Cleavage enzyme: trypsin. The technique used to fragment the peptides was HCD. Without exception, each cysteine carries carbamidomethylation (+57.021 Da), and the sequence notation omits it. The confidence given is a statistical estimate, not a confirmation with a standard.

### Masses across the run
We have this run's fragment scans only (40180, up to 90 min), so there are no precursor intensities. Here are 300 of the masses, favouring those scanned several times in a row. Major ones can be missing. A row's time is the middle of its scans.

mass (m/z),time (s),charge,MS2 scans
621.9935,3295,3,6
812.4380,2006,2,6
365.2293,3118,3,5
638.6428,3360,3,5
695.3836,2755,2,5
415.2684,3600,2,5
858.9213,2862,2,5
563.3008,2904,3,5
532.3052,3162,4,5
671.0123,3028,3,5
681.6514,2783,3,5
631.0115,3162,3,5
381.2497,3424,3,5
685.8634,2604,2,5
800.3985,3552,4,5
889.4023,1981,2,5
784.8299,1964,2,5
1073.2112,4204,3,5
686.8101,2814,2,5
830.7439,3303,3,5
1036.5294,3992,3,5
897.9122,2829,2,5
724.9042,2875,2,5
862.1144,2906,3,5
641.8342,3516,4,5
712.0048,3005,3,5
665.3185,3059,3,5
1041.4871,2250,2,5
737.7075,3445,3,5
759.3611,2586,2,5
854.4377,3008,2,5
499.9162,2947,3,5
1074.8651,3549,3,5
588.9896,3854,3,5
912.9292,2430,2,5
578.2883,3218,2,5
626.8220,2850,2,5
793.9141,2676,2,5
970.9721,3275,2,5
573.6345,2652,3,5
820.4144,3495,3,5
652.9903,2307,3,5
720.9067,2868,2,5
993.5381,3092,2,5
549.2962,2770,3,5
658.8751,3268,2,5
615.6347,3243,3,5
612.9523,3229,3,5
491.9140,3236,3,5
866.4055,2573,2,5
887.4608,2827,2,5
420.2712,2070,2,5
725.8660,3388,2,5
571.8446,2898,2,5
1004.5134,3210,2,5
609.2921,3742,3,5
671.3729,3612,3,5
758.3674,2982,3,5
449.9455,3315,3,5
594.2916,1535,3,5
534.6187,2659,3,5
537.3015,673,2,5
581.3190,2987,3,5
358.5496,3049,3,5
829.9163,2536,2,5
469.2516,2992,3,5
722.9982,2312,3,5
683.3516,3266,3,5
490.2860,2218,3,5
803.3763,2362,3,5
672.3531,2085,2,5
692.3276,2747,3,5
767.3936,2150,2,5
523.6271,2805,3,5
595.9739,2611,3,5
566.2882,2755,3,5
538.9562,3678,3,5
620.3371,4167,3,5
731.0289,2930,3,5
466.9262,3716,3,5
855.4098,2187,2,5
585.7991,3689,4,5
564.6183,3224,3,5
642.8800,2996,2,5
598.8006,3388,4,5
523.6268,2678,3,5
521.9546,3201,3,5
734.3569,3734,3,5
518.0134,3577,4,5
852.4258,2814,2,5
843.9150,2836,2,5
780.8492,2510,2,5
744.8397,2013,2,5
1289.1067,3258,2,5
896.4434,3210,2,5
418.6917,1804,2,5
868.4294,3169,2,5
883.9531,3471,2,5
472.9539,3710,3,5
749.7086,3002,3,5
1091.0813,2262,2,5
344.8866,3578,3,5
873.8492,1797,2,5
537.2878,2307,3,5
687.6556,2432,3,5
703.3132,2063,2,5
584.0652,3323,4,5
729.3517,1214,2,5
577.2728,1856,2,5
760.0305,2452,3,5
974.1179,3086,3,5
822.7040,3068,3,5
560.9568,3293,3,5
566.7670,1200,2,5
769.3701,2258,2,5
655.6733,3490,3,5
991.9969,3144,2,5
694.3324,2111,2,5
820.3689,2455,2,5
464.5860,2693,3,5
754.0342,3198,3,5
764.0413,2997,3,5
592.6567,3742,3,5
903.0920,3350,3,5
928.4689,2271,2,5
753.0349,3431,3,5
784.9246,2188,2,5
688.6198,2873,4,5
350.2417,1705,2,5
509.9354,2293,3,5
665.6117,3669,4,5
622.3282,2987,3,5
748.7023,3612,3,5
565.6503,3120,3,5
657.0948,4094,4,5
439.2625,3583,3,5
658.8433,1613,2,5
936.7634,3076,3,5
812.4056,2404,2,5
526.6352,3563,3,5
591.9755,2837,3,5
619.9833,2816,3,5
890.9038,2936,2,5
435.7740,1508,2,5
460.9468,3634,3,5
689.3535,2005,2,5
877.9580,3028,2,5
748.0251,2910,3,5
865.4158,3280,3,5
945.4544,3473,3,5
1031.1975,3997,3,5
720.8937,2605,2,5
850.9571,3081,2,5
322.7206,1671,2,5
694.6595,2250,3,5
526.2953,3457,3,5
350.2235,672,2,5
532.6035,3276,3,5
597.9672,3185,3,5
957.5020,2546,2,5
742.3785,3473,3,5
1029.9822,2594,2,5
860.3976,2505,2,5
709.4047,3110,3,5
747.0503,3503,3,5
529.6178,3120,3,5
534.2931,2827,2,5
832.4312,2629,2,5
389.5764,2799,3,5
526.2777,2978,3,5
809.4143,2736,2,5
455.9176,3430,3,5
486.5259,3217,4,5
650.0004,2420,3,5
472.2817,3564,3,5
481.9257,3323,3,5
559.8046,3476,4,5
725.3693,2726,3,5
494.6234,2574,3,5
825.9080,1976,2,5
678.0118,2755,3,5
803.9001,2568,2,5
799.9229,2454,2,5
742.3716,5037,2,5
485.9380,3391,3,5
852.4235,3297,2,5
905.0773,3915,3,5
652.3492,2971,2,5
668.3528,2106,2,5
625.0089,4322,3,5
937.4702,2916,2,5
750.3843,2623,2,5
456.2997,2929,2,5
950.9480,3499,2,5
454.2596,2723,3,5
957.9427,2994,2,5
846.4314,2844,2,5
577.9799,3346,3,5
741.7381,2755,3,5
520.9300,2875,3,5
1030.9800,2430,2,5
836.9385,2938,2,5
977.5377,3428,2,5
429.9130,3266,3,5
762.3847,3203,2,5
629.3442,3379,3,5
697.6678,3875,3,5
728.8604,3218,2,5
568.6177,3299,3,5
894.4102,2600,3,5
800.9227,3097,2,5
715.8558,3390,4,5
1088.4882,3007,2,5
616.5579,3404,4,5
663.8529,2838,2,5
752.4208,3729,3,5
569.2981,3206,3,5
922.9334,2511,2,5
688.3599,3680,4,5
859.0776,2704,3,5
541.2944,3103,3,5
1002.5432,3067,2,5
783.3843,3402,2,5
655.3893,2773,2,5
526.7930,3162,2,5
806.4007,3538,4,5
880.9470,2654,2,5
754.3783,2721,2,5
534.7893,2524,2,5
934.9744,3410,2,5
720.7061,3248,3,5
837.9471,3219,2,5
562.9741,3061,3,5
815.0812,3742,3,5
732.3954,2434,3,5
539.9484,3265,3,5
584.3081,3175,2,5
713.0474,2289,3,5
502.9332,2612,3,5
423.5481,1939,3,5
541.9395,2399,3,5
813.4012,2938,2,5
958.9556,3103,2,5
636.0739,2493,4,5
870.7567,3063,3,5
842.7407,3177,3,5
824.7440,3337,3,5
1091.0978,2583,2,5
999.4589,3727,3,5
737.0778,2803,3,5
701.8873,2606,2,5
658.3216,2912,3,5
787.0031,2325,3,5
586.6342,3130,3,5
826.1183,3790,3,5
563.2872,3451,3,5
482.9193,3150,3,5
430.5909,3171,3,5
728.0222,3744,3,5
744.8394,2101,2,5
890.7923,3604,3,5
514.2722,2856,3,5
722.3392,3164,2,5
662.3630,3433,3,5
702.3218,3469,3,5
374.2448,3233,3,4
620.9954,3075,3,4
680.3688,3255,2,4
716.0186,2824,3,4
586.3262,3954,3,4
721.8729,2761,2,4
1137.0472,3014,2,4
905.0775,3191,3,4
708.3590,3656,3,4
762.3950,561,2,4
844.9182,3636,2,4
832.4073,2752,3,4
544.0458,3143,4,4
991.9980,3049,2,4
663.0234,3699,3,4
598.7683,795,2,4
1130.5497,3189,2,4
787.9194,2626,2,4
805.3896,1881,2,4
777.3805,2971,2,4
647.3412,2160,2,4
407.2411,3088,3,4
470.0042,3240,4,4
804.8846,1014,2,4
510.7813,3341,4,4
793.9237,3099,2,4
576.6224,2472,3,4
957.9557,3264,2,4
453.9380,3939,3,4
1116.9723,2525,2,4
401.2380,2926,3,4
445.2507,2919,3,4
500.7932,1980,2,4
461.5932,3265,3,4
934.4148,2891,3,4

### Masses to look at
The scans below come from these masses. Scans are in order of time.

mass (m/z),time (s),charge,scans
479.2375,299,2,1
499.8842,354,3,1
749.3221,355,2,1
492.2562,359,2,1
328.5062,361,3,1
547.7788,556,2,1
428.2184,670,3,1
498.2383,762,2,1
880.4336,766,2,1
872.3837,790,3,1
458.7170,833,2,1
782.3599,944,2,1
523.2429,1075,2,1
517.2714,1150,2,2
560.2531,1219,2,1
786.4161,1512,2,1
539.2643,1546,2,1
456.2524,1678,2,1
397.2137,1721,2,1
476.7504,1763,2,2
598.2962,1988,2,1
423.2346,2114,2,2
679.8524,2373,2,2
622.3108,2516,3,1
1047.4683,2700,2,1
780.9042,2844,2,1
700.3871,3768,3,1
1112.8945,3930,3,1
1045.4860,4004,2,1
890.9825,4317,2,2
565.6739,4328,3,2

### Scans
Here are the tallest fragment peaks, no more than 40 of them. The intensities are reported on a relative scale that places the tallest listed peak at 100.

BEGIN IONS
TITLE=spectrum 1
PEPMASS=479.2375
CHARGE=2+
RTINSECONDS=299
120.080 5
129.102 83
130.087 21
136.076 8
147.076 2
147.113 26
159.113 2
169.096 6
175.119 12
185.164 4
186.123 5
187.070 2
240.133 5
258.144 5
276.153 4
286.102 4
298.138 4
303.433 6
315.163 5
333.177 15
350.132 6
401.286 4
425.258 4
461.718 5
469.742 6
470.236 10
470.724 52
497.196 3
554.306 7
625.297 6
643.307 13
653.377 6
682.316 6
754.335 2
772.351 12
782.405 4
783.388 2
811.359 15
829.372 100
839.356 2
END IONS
Candidates, best first: {"KGEYFGEK": "firm, 99%"}
Assignments:
- y7, 829.372
- y1-H2O, 129.102
- precursor-NH3++, 470.724
- y1, 147.113
- y1-NH3, 130.087
- b7, 811.359
- y3, 333.177
- y5, 643.307
- y6, 772.351
- precursor-H2O++, 470.236
- Imm-Y, 136.076
- b6, 682.316
- int GEY, 350.132
- b5, 625.297
- b2-NH3, 169.096
- Imm-F, 120.080
- b2, 186.123
- y2-H2O, 258.144
- b3, 315.163
- y2, 276.153
- b3-NH3, 298.138
- int GE, 187.070
- y6-H2O, 754.335

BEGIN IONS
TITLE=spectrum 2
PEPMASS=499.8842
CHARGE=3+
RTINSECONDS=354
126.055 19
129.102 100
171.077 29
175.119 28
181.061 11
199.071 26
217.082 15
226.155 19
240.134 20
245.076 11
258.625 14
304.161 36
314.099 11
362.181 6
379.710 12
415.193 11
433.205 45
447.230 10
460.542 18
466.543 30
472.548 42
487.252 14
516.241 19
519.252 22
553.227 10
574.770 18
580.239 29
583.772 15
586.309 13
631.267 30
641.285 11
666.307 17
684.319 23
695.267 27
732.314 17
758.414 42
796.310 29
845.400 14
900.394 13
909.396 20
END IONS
Candidates, best first: {"ESDEKLTDM[Oxidation]EER": "firm, 99%"}
Assignments:
- y3, 433.205
- y2, 304.161
- y5-CH4SO, 631.267
- y6, 796.310
- y4, 580.239
- y1, 175.119
- y5, 695.267
- b2-H2O, 199.071
- b6-H2O, 684.319
- y8++, 519.252
- y7, 909.396
- y4-CH4SO, 516.241
- y9-H2O++, 574.770
- y6-CH4SO, 732.314
- y9++, 583.772
- b2, 217.082
- y8-CH4SO++, 487.252
- y7-CH4SO, 845.400
- b8-H2O, 900.394
- y10++, 641.285
- int DE, 245.076
- b3-H2O, 314.099
- y3-H2O, 415.193

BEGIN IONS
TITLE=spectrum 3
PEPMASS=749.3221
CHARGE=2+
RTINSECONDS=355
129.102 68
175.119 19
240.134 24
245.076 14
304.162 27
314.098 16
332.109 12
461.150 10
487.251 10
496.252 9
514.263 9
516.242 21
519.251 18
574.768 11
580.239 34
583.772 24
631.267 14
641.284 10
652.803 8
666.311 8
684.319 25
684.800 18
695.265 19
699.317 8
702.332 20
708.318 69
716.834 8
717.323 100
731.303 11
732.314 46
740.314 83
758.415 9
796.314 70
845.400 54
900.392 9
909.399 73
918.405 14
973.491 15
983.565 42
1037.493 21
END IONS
The same neutral mass as scan 2, in a different charge state and at about the same time. Shared peaks include scan 2's y2, y4, y5, y6, y7, y8++, y9++ and y10++.
Candidates, best first: {"ESDEKLTDM[Oxidation]EER": "firm, 99%"}
Assignments:
- precursor-CH4SO++, 717.323
- precursor-H2O++, 740.314
- y7, 909.399
- y6, 796.314
- y7-CH4SO, 845.400
- y6-CH4SO, 732.314
- y4, 580.239
- y2, 304.162
- b6-H2O, 684.319
- y9++, 583.772
- y8, 1037.493
- y4-CH4SO, 516.242
- b6, 702.332
- y5, 695.265
- y1, 175.119
- y11++, 684.800
- y8++, 519.251
- b3-H2O, 314.098
- y8-CH4SO, 973.491
- b8, 918.405
- y5-CH4SO, 631.267
- int DE, 245.076
- b3, 332.109
- y9-H2O++, 574.768
- y10++, 641.284
- b4, 461.150
- y8-CH4SO++, 487.251
- b8-H2O, 900.392
- y11-CH4SO++, 652.803

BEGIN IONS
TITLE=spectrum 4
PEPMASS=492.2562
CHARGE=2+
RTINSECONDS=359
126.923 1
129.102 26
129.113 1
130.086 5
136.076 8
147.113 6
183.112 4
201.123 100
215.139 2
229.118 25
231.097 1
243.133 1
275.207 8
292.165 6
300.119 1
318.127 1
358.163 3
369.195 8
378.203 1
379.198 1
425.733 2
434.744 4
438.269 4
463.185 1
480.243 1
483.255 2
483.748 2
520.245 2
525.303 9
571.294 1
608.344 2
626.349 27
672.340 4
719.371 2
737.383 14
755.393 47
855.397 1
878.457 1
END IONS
Candidates, best first: {"DLETSYKK": "firm, 99%"}
Assignments:
- a2, 201.123
- y6, 755.393
- y5, 626.349
- y1-H2O, 129.102
- b2, 229.118
- y6-H2O, 737.383
- y4, 525.303
- Imm-Y, 136.076
- y2, 275.207
- y6-H2O++, 369.195
- int YK, 292.165
- y1, 147.113
- y1-NH3, 130.086
- y7++, 434.744
- y3, 438.269
- b3, 358.163
- int LE-CO, 215.139
- precursor-H2O++, 483.255
- y7-H2O++, 425.733
- y5-H2O, 608.344
- int ETS-H2O, 300.119
- int LE, 243.133
- int TSYK, 480.243
- int SYK, 379.198
- int ET, 231.097
- int ETS, 318.127
- y6++, 378.203

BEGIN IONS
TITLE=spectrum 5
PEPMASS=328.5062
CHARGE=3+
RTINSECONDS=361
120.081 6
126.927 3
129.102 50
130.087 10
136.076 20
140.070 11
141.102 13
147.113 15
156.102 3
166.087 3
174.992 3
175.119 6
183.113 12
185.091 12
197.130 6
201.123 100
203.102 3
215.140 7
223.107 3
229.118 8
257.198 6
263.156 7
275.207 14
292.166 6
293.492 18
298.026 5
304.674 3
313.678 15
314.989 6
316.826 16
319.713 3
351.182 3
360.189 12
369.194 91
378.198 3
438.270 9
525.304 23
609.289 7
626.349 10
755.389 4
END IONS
The same neutral mass as scan 4, at another charge and at about the same time. Shared peaks include that scan's b2, y1, y2, y3, y4, y5, y6 and y6++.
Candidates, best first: {"DLETSYKK": "firm, 99%"}
Assignments:
- a2, 201.123
- y6-H2O++, 369.194
- y1-H2O, 129.102
- y4, 525.304
- Imm-Y, 136.076
- y1, 147.113
- y5++, 313.678
- y2, 275.207
- y1-NH3, 130.087
- y5, 626.349
- y3, 438.270
- b2, 229.118
- y4++, 263.156
- int YK, 292.166
- y2-H2O, 257.198
- y6, 755.389
- y5-H2O++, 304.674
- y6++, 378.198

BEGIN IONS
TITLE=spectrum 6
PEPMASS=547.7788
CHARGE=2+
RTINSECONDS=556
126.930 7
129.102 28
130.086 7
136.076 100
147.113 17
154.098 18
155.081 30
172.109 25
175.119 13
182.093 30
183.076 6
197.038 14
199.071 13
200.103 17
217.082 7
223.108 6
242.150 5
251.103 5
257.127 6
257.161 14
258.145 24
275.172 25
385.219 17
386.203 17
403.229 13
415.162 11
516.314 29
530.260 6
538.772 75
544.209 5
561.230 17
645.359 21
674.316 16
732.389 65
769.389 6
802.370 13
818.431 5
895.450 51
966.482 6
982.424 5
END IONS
Candidates, best first: {"QAYSELQQK": "firm, 99%"}
Assignments:
- Imm-Y, 136.076
- precursor-H2O++, 538.772
- y6, 732.389
- y7, 895.450
- b2-H2O, 182.093
- y4, 516.314
- y1-H2O, 129.102
- a2, 172.109
- y2, 275.172
- y2-NH3, 258.145
- y5, 645.359
- y3-H2O, 385.219
- y3-NH3, 386.203
- b2, 200.103
- b5-H2O, 561.230
- y1, 147.113
- b6-H2O, 674.316
- y2-H2O, 257.161
- b7-H2O, 802.370
- y3, 403.229
- int SE-H2O, 199.071
- int SE, 217.082
- y1-NH3, 130.086
- int QQ, 257.127
- int YS-CO, 223.108
- b2-NH3, 183.076
- y8, 966.482
- int LQ, 242.150
- int YS, 251.103

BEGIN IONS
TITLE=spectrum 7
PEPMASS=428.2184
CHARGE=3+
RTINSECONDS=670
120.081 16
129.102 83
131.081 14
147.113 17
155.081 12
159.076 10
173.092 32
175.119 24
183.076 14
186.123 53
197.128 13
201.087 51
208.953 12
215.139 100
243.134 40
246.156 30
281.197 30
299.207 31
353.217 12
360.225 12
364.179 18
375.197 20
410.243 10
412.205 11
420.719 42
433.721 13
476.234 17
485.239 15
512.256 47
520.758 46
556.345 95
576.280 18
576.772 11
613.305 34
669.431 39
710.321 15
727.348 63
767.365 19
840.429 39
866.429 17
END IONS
Candidates, best first: {"LEAELNTHEAR": "firm, 99%"}
Assignments:
- a2, 215.139
- y6, 727.348
- int EA, 201.087
- y4, 512.256
- y9++, 520.758
- y7++, 420.719
- b2, 243.134
- y7, 840.429
- y5, 613.305
- int EA-CO, 173.092
- y2, 246.156
- y1, 175.119
- y3, 375.197
- y6++, 364.179
- y10-H2O++, 576.280
- y8-H2O++, 476.234
- y8++, 485.239
- y6-NH3, 710.321
- int EA-H2O, 183.076
- y7-NH3++, 412.205
- y10-NH3++, 576.772

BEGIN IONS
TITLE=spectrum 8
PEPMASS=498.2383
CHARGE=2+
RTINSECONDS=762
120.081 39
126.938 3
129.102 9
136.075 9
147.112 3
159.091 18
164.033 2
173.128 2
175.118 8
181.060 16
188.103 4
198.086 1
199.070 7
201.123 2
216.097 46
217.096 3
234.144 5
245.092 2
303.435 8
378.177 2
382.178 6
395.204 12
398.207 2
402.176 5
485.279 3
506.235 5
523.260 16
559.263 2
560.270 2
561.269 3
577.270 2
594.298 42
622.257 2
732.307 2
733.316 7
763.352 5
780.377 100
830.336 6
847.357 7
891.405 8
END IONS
Candidates, best first: {"SQWAQGYR": "firm, 98%"}
Assignments:
- y6, 780.377
- b2, 216.097
- y5, 594.298
- Imm-W, 159.091
- y4, 523.260
- y3, 395.204
- Imm-Y, 136.075
- y7-NH3, 891.405
- y1, 175.118
- b2-NH3, 199.070
- y6-NH3++, 382.178
- b3, 402.176
- y4-NH3, 506.235
- y6-NH3, 763.352
- a2, 188.103
- y5-NH3, 577.270
- y3-NH3, 378.177
- b2-H2O, 198.086

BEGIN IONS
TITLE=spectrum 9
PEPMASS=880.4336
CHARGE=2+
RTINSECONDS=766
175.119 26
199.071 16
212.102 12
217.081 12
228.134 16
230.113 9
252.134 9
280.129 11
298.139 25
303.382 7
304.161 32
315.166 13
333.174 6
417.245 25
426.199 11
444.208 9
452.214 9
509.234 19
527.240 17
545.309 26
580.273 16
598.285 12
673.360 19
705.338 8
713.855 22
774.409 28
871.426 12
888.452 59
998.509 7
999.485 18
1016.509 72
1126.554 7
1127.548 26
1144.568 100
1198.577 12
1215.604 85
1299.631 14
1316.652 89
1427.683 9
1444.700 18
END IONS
Candidates, best first: {"ESVQTAQQNTQQIER": "firm, 99%"}
Assignments:
- y9, 1144.568
- y11, 1316.652
- y10, 1215.604
- y8, 1016.509
- y7, 888.452
- y2, 304.161
- y6, 774.409
- y9-NH3, 1127.548
- y1, 175.119
- b3-H2O, 298.139
- y3, 417.245
- y12-H2O++, 713.855
- y5, 673.360
- y12, 1444.700
- y8-NH3, 999.485
- b5-H2O, 527.240
- int VQ, 228.134
- b2-H2O, 199.071
- y11-NH3, 1299.631
- int SVQ, 315.166
- b6-H2O, 598.285
- b2, 217.081
- precursor-H2O++, 871.426
- y10-NH3, 1198.577
- int QT-H2O, 212.102
- b4-H2O, 426.199
- int QT, 230.113
- b4, 444.208
- y12-NH3, 1427.683
- y8-H2O, 998.509
- y9-H2O, 1126.554

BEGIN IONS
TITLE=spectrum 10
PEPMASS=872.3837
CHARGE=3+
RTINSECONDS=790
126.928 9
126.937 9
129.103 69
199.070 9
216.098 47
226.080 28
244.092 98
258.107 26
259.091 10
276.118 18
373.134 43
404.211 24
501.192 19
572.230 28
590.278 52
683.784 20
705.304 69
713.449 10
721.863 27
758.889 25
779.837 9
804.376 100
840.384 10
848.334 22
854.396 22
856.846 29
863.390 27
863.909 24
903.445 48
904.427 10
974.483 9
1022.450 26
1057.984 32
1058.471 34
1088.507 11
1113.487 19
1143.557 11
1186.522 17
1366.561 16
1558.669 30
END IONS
Candidates, best first: {"NEEQANENKPDEENAVVDGEKQE": "firm, 99%"}
Assignments:
- y7, 804.376
- b2, 244.092
- y6, 705.304
- y5, 590.278
- y8, 903.445
- a2, 216.098
- b3, 373.134
- y19++, 1057.984
- y14, 1558.669
- b15++, 856.846
- b2-H2O, 226.080
- b5, 572.230
- y2-H2O, 258.107
- y18++, 1022.450
- y3, 404.211
- b15-NH3++, 848.334
- y20-NH3++, 1113.487
- b4, 501.192
- y2, 276.118
- y21++, 1186.522
- y10, 1088.507
- y2-NH3, 259.091
- y9, 974.483
- y14++, 779.837

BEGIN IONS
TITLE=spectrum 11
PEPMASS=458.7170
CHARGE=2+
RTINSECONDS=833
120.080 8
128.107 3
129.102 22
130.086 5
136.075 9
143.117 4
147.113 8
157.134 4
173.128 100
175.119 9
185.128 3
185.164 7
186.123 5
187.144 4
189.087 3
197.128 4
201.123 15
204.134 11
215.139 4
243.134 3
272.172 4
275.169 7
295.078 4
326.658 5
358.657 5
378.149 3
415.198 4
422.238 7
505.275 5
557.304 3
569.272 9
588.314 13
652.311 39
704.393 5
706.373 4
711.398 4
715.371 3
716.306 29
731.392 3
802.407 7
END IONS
Candidates, best first: {"SIM[Oxidation]M[Oxidation]FAGK": "firm, 99%"}
Assignments:
- a2, 173.128
- y6-CH4SO, 652.311
- y6, 716.306
- y1-H2O, 129.102
- b2, 201.123
- y2, 204.134
- y5, 569.272
- y1, 147.113
- Imm-F, 120.080
- y3, 275.169
- y4, 422.238
- y6-CH4SO++, 326.658
- y2-H2O, 186.123
- y5-CH4SO, 505.275
- y6++, 358.657
- y1-NH3, 130.086
- y7++, 415.198
- int M[Oxidation]M[Oxidation], 295.078

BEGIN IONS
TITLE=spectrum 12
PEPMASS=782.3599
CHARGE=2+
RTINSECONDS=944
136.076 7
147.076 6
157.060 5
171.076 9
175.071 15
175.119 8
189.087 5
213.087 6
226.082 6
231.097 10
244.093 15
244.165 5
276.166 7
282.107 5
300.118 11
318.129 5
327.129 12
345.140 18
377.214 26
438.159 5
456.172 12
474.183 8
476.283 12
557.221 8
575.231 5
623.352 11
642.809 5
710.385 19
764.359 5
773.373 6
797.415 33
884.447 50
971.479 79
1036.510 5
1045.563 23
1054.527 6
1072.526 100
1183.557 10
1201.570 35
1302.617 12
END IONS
Candidates, best first: {"SSSTETSSSSFVTTR": "firm, 99%"}
Assignments:
- y10, 1072.526
- y9, 971.479
- y8, 884.447
- y11, 1201.570
- y7, 797.415
- y3, 377.214
- y6, 710.385
- b4-H2O, 345.140
- b2, 175.071
- b3-H2O, 244.093
- y12, 1302.617
- y4, 476.283
- y5, 623.352
- int STE-H2O, 300.118
- y11-H2O, 1183.557
- int TE, 231.097
- int ST-H2O, 171.076
- b5-H2O, 474.183
- y1, 175.119
- y2, 276.166
- int TE-H2O, 213.087
- a2, 147.076
- y12-H2O++, 642.809
- b6-H2O, 575.231
- int ST, 189.087
- b2-H2O, 157.060
- int STE, 318.129

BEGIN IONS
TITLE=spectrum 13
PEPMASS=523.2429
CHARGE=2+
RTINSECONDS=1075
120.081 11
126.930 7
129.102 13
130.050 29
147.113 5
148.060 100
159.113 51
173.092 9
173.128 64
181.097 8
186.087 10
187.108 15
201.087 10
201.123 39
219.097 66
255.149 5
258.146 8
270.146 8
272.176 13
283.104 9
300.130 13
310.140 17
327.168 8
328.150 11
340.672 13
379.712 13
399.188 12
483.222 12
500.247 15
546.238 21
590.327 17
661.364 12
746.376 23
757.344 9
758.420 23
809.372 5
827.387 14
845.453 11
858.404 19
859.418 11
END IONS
Candidates, best first: {"SLGQNPTEAE": "firm, 99%"}
Assignments:
- y1, 148.060
- y2, 219.097
- a2, 173.128
- b2, 201.123
- y1-H2O, 130.050
- y5, 546.238
- int PTE-H2O, 310.140
- b5, 500.247
- b8, 827.387
- int GQN, 300.130
- b5-NH3, 483.222
- int PTEA, 399.188
- int PTE, 328.150
- y2-H2O, 201.087
- int GQ, 186.087
- b3, 258.146
- b8-H2O, 809.372

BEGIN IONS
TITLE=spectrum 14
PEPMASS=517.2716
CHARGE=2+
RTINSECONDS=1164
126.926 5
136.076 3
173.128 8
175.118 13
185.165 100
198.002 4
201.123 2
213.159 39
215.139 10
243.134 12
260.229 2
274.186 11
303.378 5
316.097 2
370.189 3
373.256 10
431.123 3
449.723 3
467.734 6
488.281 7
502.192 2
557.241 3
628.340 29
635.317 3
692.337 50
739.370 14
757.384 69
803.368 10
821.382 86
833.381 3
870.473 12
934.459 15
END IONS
Candidates, best first: {"VLEGM[Oxidation]DVVR": "fair, 65%", "VIEGM[Oxidation]DVVR": "speculative, 30%"}
Mass alone cannot separate the I and L versions.
Assignments (top candidate):
- a2, 185.165
- y7, 821.382
- y7-CH4SO, 757.384
- y6, 692.337
- b2, 213.159
- y6-CH4SO, 628.340
- y8, 934.459
- y1, 175.118
- int LE, 243.134
- y2, 274.186
- int LE-CO, 215.139
- y3, 373.256
- y7-H2O, 803.368
- y4, 488.281
- y8++, 467.734
- y5, 635.317

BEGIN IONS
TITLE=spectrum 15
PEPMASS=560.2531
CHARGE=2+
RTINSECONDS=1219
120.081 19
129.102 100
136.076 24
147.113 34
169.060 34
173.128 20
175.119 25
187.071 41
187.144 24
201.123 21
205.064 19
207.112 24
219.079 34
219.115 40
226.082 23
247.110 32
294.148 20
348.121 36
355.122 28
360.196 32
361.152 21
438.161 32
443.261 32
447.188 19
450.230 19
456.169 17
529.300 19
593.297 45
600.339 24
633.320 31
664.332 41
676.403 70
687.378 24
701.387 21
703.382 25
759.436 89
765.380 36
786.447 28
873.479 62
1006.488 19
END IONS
Candidates, best first: {"AN[Ammonia-loss]GETAADIM[Oxidation]K": "fair, 70%", "another sequence or form": "speculative, 30%"}
Assignments:
- y1-H2O, 129.102
- y5, 593.297
- y6, 664.332
- y7, 765.380
- y1, 147.113
- b2, 169.060
- b5-H2O, 438.161
- b4, 355.122
- y6-CH4SO, 600.339
- b3, 226.082
- y7-CH4SO, 701.387
- y2, 294.148
- int ADIM[Oxidation], 447.188
- y5-CH4SO, 529.300
- b5, 456.169

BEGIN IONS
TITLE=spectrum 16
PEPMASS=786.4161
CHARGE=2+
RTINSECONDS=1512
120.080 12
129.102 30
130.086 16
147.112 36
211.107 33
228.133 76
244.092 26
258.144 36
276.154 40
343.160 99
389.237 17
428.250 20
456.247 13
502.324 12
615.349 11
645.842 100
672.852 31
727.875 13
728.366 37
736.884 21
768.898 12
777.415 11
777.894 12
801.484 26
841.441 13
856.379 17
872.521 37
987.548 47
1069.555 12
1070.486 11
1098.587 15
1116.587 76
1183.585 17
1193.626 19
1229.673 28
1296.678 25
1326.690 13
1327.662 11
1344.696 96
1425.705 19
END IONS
Candidates, best first: {"VQDIEDAGNKLIEK": "firm, 99%"}
Assignments:
- b3, 343.160
- y12, 1344.696
- b2, 228.133
- y10, 1116.587
- y9, 987.548
- y2, 276.154
- y8, 872.521
- y13-NH3++, 728.366
- y2-H2O, 258.144
- y1, 147.112
- b2-NH3, 211.107
- y12++, 672.852
- y1-H2O, 129.102
- y11, 1229.673
- y7, 801.484
- int QD, 244.092
- b12, 1296.678
- y13++, 736.884
- y8-NH3++, 428.250
- b13, 1425.705
- y3, 389.237
- b11, 1183.585
- y1-NH3, 130.086
- y10-H2O, 1098.587
- y13-H2O++, 727.875
- b4, 456.247
- y12-H2O, 1326.690
- precursor-NH3++, 777.894
- y4, 502.324
- y11++, 615.349
- precursor-H2O++, 777.415
- y12-NH3, 1327.662

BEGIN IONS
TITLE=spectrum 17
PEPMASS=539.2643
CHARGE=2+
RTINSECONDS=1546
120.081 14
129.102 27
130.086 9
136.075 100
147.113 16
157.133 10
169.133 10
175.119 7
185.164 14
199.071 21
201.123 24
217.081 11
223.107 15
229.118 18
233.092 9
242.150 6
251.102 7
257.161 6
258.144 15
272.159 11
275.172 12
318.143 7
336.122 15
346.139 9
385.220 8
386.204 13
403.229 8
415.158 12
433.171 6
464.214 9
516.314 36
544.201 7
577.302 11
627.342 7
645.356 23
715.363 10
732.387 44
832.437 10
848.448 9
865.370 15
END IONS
Compared with scan 6, the neutral mass is about 17.03 Da lighter. Recurring here: that scan's y1, y2, y3, y4, y5 and y6.
Candidates, best first: {"[Gln->pyro-Glu]-QAYSELQQK": "firm, 99%"}
Assignments:
- Imm-Y, 136.075
- y6, 732.387
- y4, 516.314
- y1-H2O, 129.102
- y5, 645.356
- int SE-H2O, 199.071
- y1, 147.113
- int YS-CO, 223.107
- y2-NH3, 258.144
- y3-NH3, 386.204
- b4-H2O, 415.158
- y2, 275.172
- int SE, 217.081
- y6-NH3, 715.363
- y1-NH3, 130.086
- b3, 346.139
- int YS-H2O, 233.092
- y3, 403.229
- y3-H2O, 385.220
- a3, 318.143
- int YS, 251.102
- b5-H2O, 544.201
- y5-H2O, 627.342
- b4, 433.171
- y2-H2O, 257.161
- int LQ, 242.150

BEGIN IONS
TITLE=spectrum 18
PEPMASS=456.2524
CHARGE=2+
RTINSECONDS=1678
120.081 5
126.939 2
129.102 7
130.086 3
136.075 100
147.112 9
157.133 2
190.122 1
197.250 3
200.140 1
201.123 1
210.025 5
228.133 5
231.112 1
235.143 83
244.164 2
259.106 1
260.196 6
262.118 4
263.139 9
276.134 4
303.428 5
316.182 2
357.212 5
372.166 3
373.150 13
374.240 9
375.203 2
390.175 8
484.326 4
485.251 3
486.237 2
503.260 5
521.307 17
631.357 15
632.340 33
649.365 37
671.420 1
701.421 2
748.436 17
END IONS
Candidates, best first: {"YVQFNLK": "firm, 99%"}
Assignments:
- Imm-Y, 136.075
- a2, 235.143
- y5, 649.365
- y5-NH3, 632.340
- y6, 748.436
- y4, 521.307
- y3, 374.240
- y1, 147.112
- b2, 263.139
- int QFN, 390.175
- y1-H2O, 129.102
- y2, 260.196
- int QFNL, 503.260
- Imm-F, 120.081
- int VQ, 228.133
- y3-NH3, 357.212
- int FN, 262.118
- int QF, 276.134
- y1-NH3, 130.086
- int VQF, 375.203
- int VQ-CO, 200.140

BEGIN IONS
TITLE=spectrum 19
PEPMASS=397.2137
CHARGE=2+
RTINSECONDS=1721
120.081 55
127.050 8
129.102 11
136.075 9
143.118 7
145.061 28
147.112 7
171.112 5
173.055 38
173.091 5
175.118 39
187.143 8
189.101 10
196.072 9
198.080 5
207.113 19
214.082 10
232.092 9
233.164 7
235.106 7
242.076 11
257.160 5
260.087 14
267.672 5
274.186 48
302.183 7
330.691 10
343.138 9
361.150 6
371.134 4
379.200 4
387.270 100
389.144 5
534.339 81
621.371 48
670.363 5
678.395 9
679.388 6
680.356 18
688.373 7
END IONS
Candidates, best first: {"DGSFLVR": "good, 95%"}
Assignments:
- y3, 387.270
- y4, 534.339
- Imm-F, 120.081
- y2, 274.186
- y5, 621.371
- y1, 175.118
- b2, 173.055
- a2, 145.061
- int SF-CO, 207.113
- b3, 260.087
- b3-H2O, 242.076
- y6-H2O++, 330.691
- a3, 232.092
- y6, 678.395
- y5-H2O++, 302.183
- int SF, 235.106
- y4++, 267.672
- b4-H2O, 389.144
- y2-NH3, 257.160

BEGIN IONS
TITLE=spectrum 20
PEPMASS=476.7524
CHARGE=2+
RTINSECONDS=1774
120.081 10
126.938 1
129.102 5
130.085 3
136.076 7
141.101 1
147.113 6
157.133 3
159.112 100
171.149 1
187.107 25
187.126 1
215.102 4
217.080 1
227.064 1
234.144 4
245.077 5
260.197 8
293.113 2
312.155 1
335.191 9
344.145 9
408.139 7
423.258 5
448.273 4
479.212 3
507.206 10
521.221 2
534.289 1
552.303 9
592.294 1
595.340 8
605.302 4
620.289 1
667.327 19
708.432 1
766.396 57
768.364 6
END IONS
Candidates, best first: {"SVVDEYIK": "good, 95%"}
Assignments:
- a2, 159.112
- y6, 766.396
- b2, 187.107
- y5, 667.327
- int VDEY, 507.206
- int VDE, 344.145
- y4, 552.303
- y2, 260.197
- Imm-Y, 136.076
- int DEY, 408.139
- y1, 147.113
- int DE, 245.077
- y3, 423.258
- y1-H2O, 129.102
- int VD, 215.102
- y1-NH3, 130.085
- int DEYI, 521.221
- int EY, 293.113
- int DE-CO, 217.080
- y4-H2O, 534.289
- int DE-H2O, 227.064

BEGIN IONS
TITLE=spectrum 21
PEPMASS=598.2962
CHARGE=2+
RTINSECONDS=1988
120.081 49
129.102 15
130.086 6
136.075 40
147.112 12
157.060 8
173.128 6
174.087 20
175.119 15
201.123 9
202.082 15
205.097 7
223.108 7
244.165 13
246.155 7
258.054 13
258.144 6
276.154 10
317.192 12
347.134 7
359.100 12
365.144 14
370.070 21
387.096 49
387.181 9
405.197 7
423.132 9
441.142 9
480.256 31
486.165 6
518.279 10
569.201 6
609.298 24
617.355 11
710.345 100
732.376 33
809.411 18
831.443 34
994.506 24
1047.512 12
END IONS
Candidates, best first: {"NSYVDVLEEK": "firm, 99%"}
Assignments:
- Imm-Y, 136.075
- y7, 831.443
- y6, 732.376
- y8, 994.506
- a2, 174.087
- y1-H2O, 129.102
- b2, 202.082
- b3, 365.144
- y1, 147.112
- y5, 617.355
- y4, 518.279
- y2, 276.154
- y3, 405.197
- b3-H2O, 347.134
- y2-H2O, 258.144
- y1-NH3, 130.086

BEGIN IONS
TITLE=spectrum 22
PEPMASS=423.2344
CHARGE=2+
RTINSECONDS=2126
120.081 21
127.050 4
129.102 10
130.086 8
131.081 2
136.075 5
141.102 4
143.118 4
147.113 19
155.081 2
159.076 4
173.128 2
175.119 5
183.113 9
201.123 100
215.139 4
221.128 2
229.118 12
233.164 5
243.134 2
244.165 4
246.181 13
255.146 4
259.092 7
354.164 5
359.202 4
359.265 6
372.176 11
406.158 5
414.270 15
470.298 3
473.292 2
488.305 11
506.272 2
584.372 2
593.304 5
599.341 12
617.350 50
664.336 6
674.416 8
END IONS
Candidates, best first: {"DLEELVK": "good, 95%"}
Assignments:
- a2, 201.123
- y5, 617.350
- y1, 147.113
- y2, 246.181
- y5-H2O, 599.341
- b2, 229.118
- int LEE, 372.176
- y4, 488.305
- y1-H2O, 129.102
- y1-NH3, 130.086
- int EE, 259.092
- y3, 359.265
- int LEE-H2O, 354.164
- int LE-CO, 215.139
- y4-H2O, 470.298
- int LE, 243.134

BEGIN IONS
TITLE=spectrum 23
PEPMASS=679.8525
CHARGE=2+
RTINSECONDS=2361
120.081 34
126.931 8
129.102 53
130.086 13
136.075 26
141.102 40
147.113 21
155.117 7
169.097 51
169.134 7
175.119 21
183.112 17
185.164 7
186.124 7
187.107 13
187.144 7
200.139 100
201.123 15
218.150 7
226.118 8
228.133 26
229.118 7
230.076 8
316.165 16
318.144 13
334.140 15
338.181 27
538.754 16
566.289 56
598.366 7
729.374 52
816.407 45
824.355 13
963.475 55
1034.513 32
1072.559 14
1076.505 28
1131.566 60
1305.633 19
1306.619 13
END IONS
Candidates, best first: {"NLPAFSPDEAVAK": "firm, 99%"}
Assignments:
- a2, 200.139
- y11, 1131.566
- y11++, 566.289
- y9, 963.475
- y1-H2O, 129.102
- y7, 729.374
- int PA, 169.097
- y8, 816.407
- int PA-CO, 141.102
- Imm-F, 120.081
- y10, 1034.513
- b2, 228.133
- y1, 147.113
- int PAF, 316.165
- y2-NH3, 201.123
- y1-NH3, 130.086
- y2, 218.150

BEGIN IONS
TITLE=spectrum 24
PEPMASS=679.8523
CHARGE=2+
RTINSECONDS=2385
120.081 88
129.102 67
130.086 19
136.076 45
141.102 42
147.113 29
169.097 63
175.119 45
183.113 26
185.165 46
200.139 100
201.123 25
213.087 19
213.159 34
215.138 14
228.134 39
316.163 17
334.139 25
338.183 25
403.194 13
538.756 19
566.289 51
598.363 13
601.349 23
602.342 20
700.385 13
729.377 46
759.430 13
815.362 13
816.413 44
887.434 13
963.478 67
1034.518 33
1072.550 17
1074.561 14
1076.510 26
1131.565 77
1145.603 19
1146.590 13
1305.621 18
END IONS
Same precursor as scan 23 and at about the same time. Recurring here: scan 23's b2, y1, y7, y8, y9, y10, y11 and y11++.
Candidates, best first: {"NLPAFSPDEAVAK": "firm, 99%"}
Assignments:
- a2, 200.139
- Imm-F, 120.081
- y11, 1131.565
- y1-H2O, 129.102
- y9, 963.478
- int PA, 169.097
- y11++, 566.289
- y7, 729.377
- y8, 816.413
- int PA-CO, 141.102
- b2, 228.134
- y10, 1034.518
- y1, 147.113
- y2-NH3, 201.123
- int PD, 213.087
- y1-NH3, 130.086
- int PAF, 316.163
- int PAFS, 403.194

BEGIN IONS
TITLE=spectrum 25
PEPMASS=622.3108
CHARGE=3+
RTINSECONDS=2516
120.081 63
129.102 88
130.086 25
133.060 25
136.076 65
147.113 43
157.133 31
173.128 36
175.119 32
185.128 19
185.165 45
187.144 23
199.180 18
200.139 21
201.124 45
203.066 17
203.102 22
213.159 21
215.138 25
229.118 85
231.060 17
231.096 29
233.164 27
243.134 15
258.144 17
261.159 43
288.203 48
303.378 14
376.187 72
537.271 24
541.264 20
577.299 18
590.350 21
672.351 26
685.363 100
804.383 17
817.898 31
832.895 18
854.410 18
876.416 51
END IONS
Candidates, best first: no peptide assigned

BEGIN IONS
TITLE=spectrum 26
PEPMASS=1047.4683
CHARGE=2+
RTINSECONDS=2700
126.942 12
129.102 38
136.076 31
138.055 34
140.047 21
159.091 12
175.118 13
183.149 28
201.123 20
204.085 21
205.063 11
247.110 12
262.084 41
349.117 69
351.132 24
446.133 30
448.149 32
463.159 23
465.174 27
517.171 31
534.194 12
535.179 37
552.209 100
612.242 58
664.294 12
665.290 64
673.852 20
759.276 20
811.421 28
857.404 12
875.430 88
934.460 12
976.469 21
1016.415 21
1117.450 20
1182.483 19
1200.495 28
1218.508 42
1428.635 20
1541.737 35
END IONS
Candidates, best first: unassigned

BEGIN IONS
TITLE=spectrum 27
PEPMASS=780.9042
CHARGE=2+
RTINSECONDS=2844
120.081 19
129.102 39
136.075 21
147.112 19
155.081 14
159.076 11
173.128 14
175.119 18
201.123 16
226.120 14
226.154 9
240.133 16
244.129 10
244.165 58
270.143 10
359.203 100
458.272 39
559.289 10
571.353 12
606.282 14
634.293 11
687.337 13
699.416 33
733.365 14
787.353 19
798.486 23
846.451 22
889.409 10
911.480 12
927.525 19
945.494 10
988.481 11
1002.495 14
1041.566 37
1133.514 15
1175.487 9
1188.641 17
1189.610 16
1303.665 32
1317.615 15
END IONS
Candidates, best first: {"GTVDFNEVQIVPSR": "firm, 99%"}
Assignments:
- y3, 359.203
- y4, 458.272
- y9, 1041.566
- y6, 699.416
- y11, 1303.665
- y7, 798.486
- Imm-F, 120.081
- y8, 927.525
- y1, 175.119
- y10, 1188.641
- int TV, 201.123
- b3-H2O, 240.133
- int TV-CO, 173.128
- y5, 571.353
- b2, 159.076
Probably mixed in: AIDKMIEMGAAADPK (2+, m/z 780.89): y1 147.112, y2 244.165, b5 559.289, y9 889.409, y10 1002.495, b13 1317.615

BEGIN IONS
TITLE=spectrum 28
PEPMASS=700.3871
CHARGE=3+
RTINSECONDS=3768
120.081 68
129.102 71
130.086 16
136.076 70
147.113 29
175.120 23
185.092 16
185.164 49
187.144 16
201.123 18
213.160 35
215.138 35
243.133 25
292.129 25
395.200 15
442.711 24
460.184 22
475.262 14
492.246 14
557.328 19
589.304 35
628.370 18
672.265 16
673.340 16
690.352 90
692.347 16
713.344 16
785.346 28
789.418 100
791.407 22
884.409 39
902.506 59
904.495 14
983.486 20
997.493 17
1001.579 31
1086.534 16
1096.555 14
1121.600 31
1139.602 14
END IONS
Candidates, best first: {"LVPM[Oxidation]TNPDLVVLVTNSNVR at M+2": "good, 90%"}
Assignments:
- y7, 789.418
- y6, 690.352
- y8, 902.506
- a2, 185.164
- b8, 884.409
- y5, 589.304
- b2, 213.160
- y9, 1001.579
- y1, 175.120
- int PM[Oxidation]TN, 460.184
- int VT, 201.123
- b9, 997.493
- int PM[Oxidation]TNPD, 672.265
- y4, 475.262
- b10, 1096.555

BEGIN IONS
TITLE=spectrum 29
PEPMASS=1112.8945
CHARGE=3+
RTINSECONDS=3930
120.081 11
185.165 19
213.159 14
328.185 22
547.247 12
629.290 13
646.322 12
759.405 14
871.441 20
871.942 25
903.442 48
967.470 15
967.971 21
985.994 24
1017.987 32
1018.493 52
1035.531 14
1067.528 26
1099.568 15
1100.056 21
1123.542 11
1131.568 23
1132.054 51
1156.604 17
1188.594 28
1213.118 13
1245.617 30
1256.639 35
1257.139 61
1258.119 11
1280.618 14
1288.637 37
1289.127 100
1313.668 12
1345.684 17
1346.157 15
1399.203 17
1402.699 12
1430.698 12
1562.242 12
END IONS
Candidates, best first: {"VLDFGNISNLQ[Deamidated]VTQPLNATQSFRPGGGSGGM[Oxidation]R at M+1": "fair, 80%", "VLDFGNISN[Deamidated]LQVTQPLNATQSFRPGGGSGGM[Oxidation]R at M+1": "speculative, 5%", "another sequence or form": "speculative, 15%"}
Assignments (top candidate):
- y25++, 1289.127
- y20++ isotope, 1018.493
- y22++, 1132.054
- y18++, 903.442
- y20++, 1017.987
- y24++, 1245.617
- y23++, 1188.594
- y21++, 1067.528
- y18-CH4SO++ isotope, 871.942
- y20-CH4SO++, 985.994
- b3, 328.185
- y22-CH4SO++, 1100.056
- y19++ isotope, 967.971
- y18-CH4SO++, 871.441
- a2, 185.165
- y26++, 1345.684
- y19++, 967.470
- b2, 213.159
- b7, 759.405
- y25-NH3++, 1280.618
- y21-CH4SO++, 1035.531
- b6-NH3, 629.290
- y30++, 1562.242
- y26-CH4SO++, 1313.668
- b6, 646.322
- y22-NH3++, 1123.542
- Imm-F, 120.081

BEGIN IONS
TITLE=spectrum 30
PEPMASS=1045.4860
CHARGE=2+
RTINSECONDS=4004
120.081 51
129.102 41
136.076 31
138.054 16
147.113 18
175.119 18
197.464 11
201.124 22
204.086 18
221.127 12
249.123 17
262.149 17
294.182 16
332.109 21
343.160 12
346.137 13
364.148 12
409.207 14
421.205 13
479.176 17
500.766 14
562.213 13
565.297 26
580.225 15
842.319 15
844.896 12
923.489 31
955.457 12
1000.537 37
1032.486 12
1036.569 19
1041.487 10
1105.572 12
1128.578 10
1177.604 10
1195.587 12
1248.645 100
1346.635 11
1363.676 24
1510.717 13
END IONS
Candidates, best first: {"FTDDTFDPDIGSTIGVDFK": "firm, 99%"}
Assignments:
- y12, 1248.645
- Imm-F, 120.081
- y1-H2O, 129.102
- y9, 923.489
- y5, 565.297
- y13, 1363.676
- int TDD, 332.109
- y10, 1036.569
- y1, 147.113
- b2, 249.123
- b4, 479.176
- y2, 294.182
- b7, 842.319
- b5, 580.225
- y3, 409.207
- b5-H2O, 562.213
- b3-H2O, 346.137
- b3, 364.148
- a2, 221.127
- y13-NH3, 1346.635

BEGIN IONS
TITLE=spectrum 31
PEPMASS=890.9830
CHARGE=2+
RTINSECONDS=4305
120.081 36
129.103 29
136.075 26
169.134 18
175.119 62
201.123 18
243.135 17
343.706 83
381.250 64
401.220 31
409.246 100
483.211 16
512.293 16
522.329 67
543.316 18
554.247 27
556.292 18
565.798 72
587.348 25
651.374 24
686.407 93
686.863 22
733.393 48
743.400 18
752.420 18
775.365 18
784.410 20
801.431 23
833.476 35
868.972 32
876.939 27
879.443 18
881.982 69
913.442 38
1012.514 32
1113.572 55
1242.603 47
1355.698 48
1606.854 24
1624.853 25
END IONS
Candidates, best first: {"[Gln->pyro-Glu]-QIAILETVEDIQNRR": "firm, 99%"}
Assignments:
- b4, 409.246
- y5, 686.407
- y9++, 565.798
- precursor-H2O++, 881.982
- b5, 522.329
- a4, 381.250
- y1, 175.119
- y9-NH3, 1113.572
- y11-NH3, 1355.698
- y10-NH3, 1242.603
- y7-NH3, 913.442
- b8-H2O, 833.476
- y8-NH3, 1012.514
- b14, 1606.854
- b6, 651.374
- y6, 801.431
- y11++, 686.863
- y6-NH3, 784.410
- b7, 752.420
- y4-NH3, 556.292
- y12++, 743.400
- int TV, 201.123
- int LE, 243.135
- int IQNR, 512.293

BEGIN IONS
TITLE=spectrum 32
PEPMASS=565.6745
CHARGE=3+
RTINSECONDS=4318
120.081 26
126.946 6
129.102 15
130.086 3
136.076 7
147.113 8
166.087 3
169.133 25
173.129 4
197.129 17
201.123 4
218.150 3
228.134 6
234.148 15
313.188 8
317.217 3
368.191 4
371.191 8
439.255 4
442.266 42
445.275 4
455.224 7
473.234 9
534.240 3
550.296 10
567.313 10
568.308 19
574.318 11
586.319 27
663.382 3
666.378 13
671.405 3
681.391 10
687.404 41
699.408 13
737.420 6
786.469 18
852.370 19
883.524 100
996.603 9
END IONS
Candidates, best first: unidentified

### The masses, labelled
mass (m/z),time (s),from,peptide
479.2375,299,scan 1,KGEYFGEK
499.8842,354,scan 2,ESDEKLTDM[Oxidation]EER
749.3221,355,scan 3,ESDEKLTDM[Oxidation]EER
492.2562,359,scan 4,DLETSYKK
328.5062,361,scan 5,DLETSYKK
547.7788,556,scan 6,QAYSELQQK
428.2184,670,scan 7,LEAELNTHEAR
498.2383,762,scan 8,SQWAQGYR
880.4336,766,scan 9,ESVQTAQQNTQQIER
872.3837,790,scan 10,NEEQANENKPDEENAVVDGEKQE
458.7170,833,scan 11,SIM[Oxidation]M[Oxidation]FAGK
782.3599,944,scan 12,SSSTETSSSSFVTTR
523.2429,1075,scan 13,SLGQNPTEAE
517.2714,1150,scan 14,VLEGM[Oxidation]DVVR (I or L uncertain)
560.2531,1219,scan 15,AN[Ammonia-loss]GETAADIM[Oxidation]K (uncertain)
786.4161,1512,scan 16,VQDIEDAGNKLIEK
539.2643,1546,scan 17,[Gln->pyro-Glu]-QAYSELQQK
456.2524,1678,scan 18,YVQFNLK
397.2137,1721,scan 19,DGSFLVR
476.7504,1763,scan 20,SVVDEYIK
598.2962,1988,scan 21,NSYVDVLEEK
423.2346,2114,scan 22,DLEELVK
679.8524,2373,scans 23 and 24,NLPAFSPDEAVAK
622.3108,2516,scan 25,no label
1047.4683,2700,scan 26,no label
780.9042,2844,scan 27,GTVDFNEVQIVPSR
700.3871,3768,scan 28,LVPM[Oxidation]TNPDLVVLVTNSNVR at M+2
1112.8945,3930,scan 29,VLDFGNISNLQ[Deamidated]VTQPLNATQSFRPGGGSGGM[Oxidation]R at M+1 (uncertain)
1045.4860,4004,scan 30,FTDDTFDPDIGSTIGVDFK
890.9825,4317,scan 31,[Gln->pyro-Glu]-QIAILETVEDIQNRR
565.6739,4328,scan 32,no label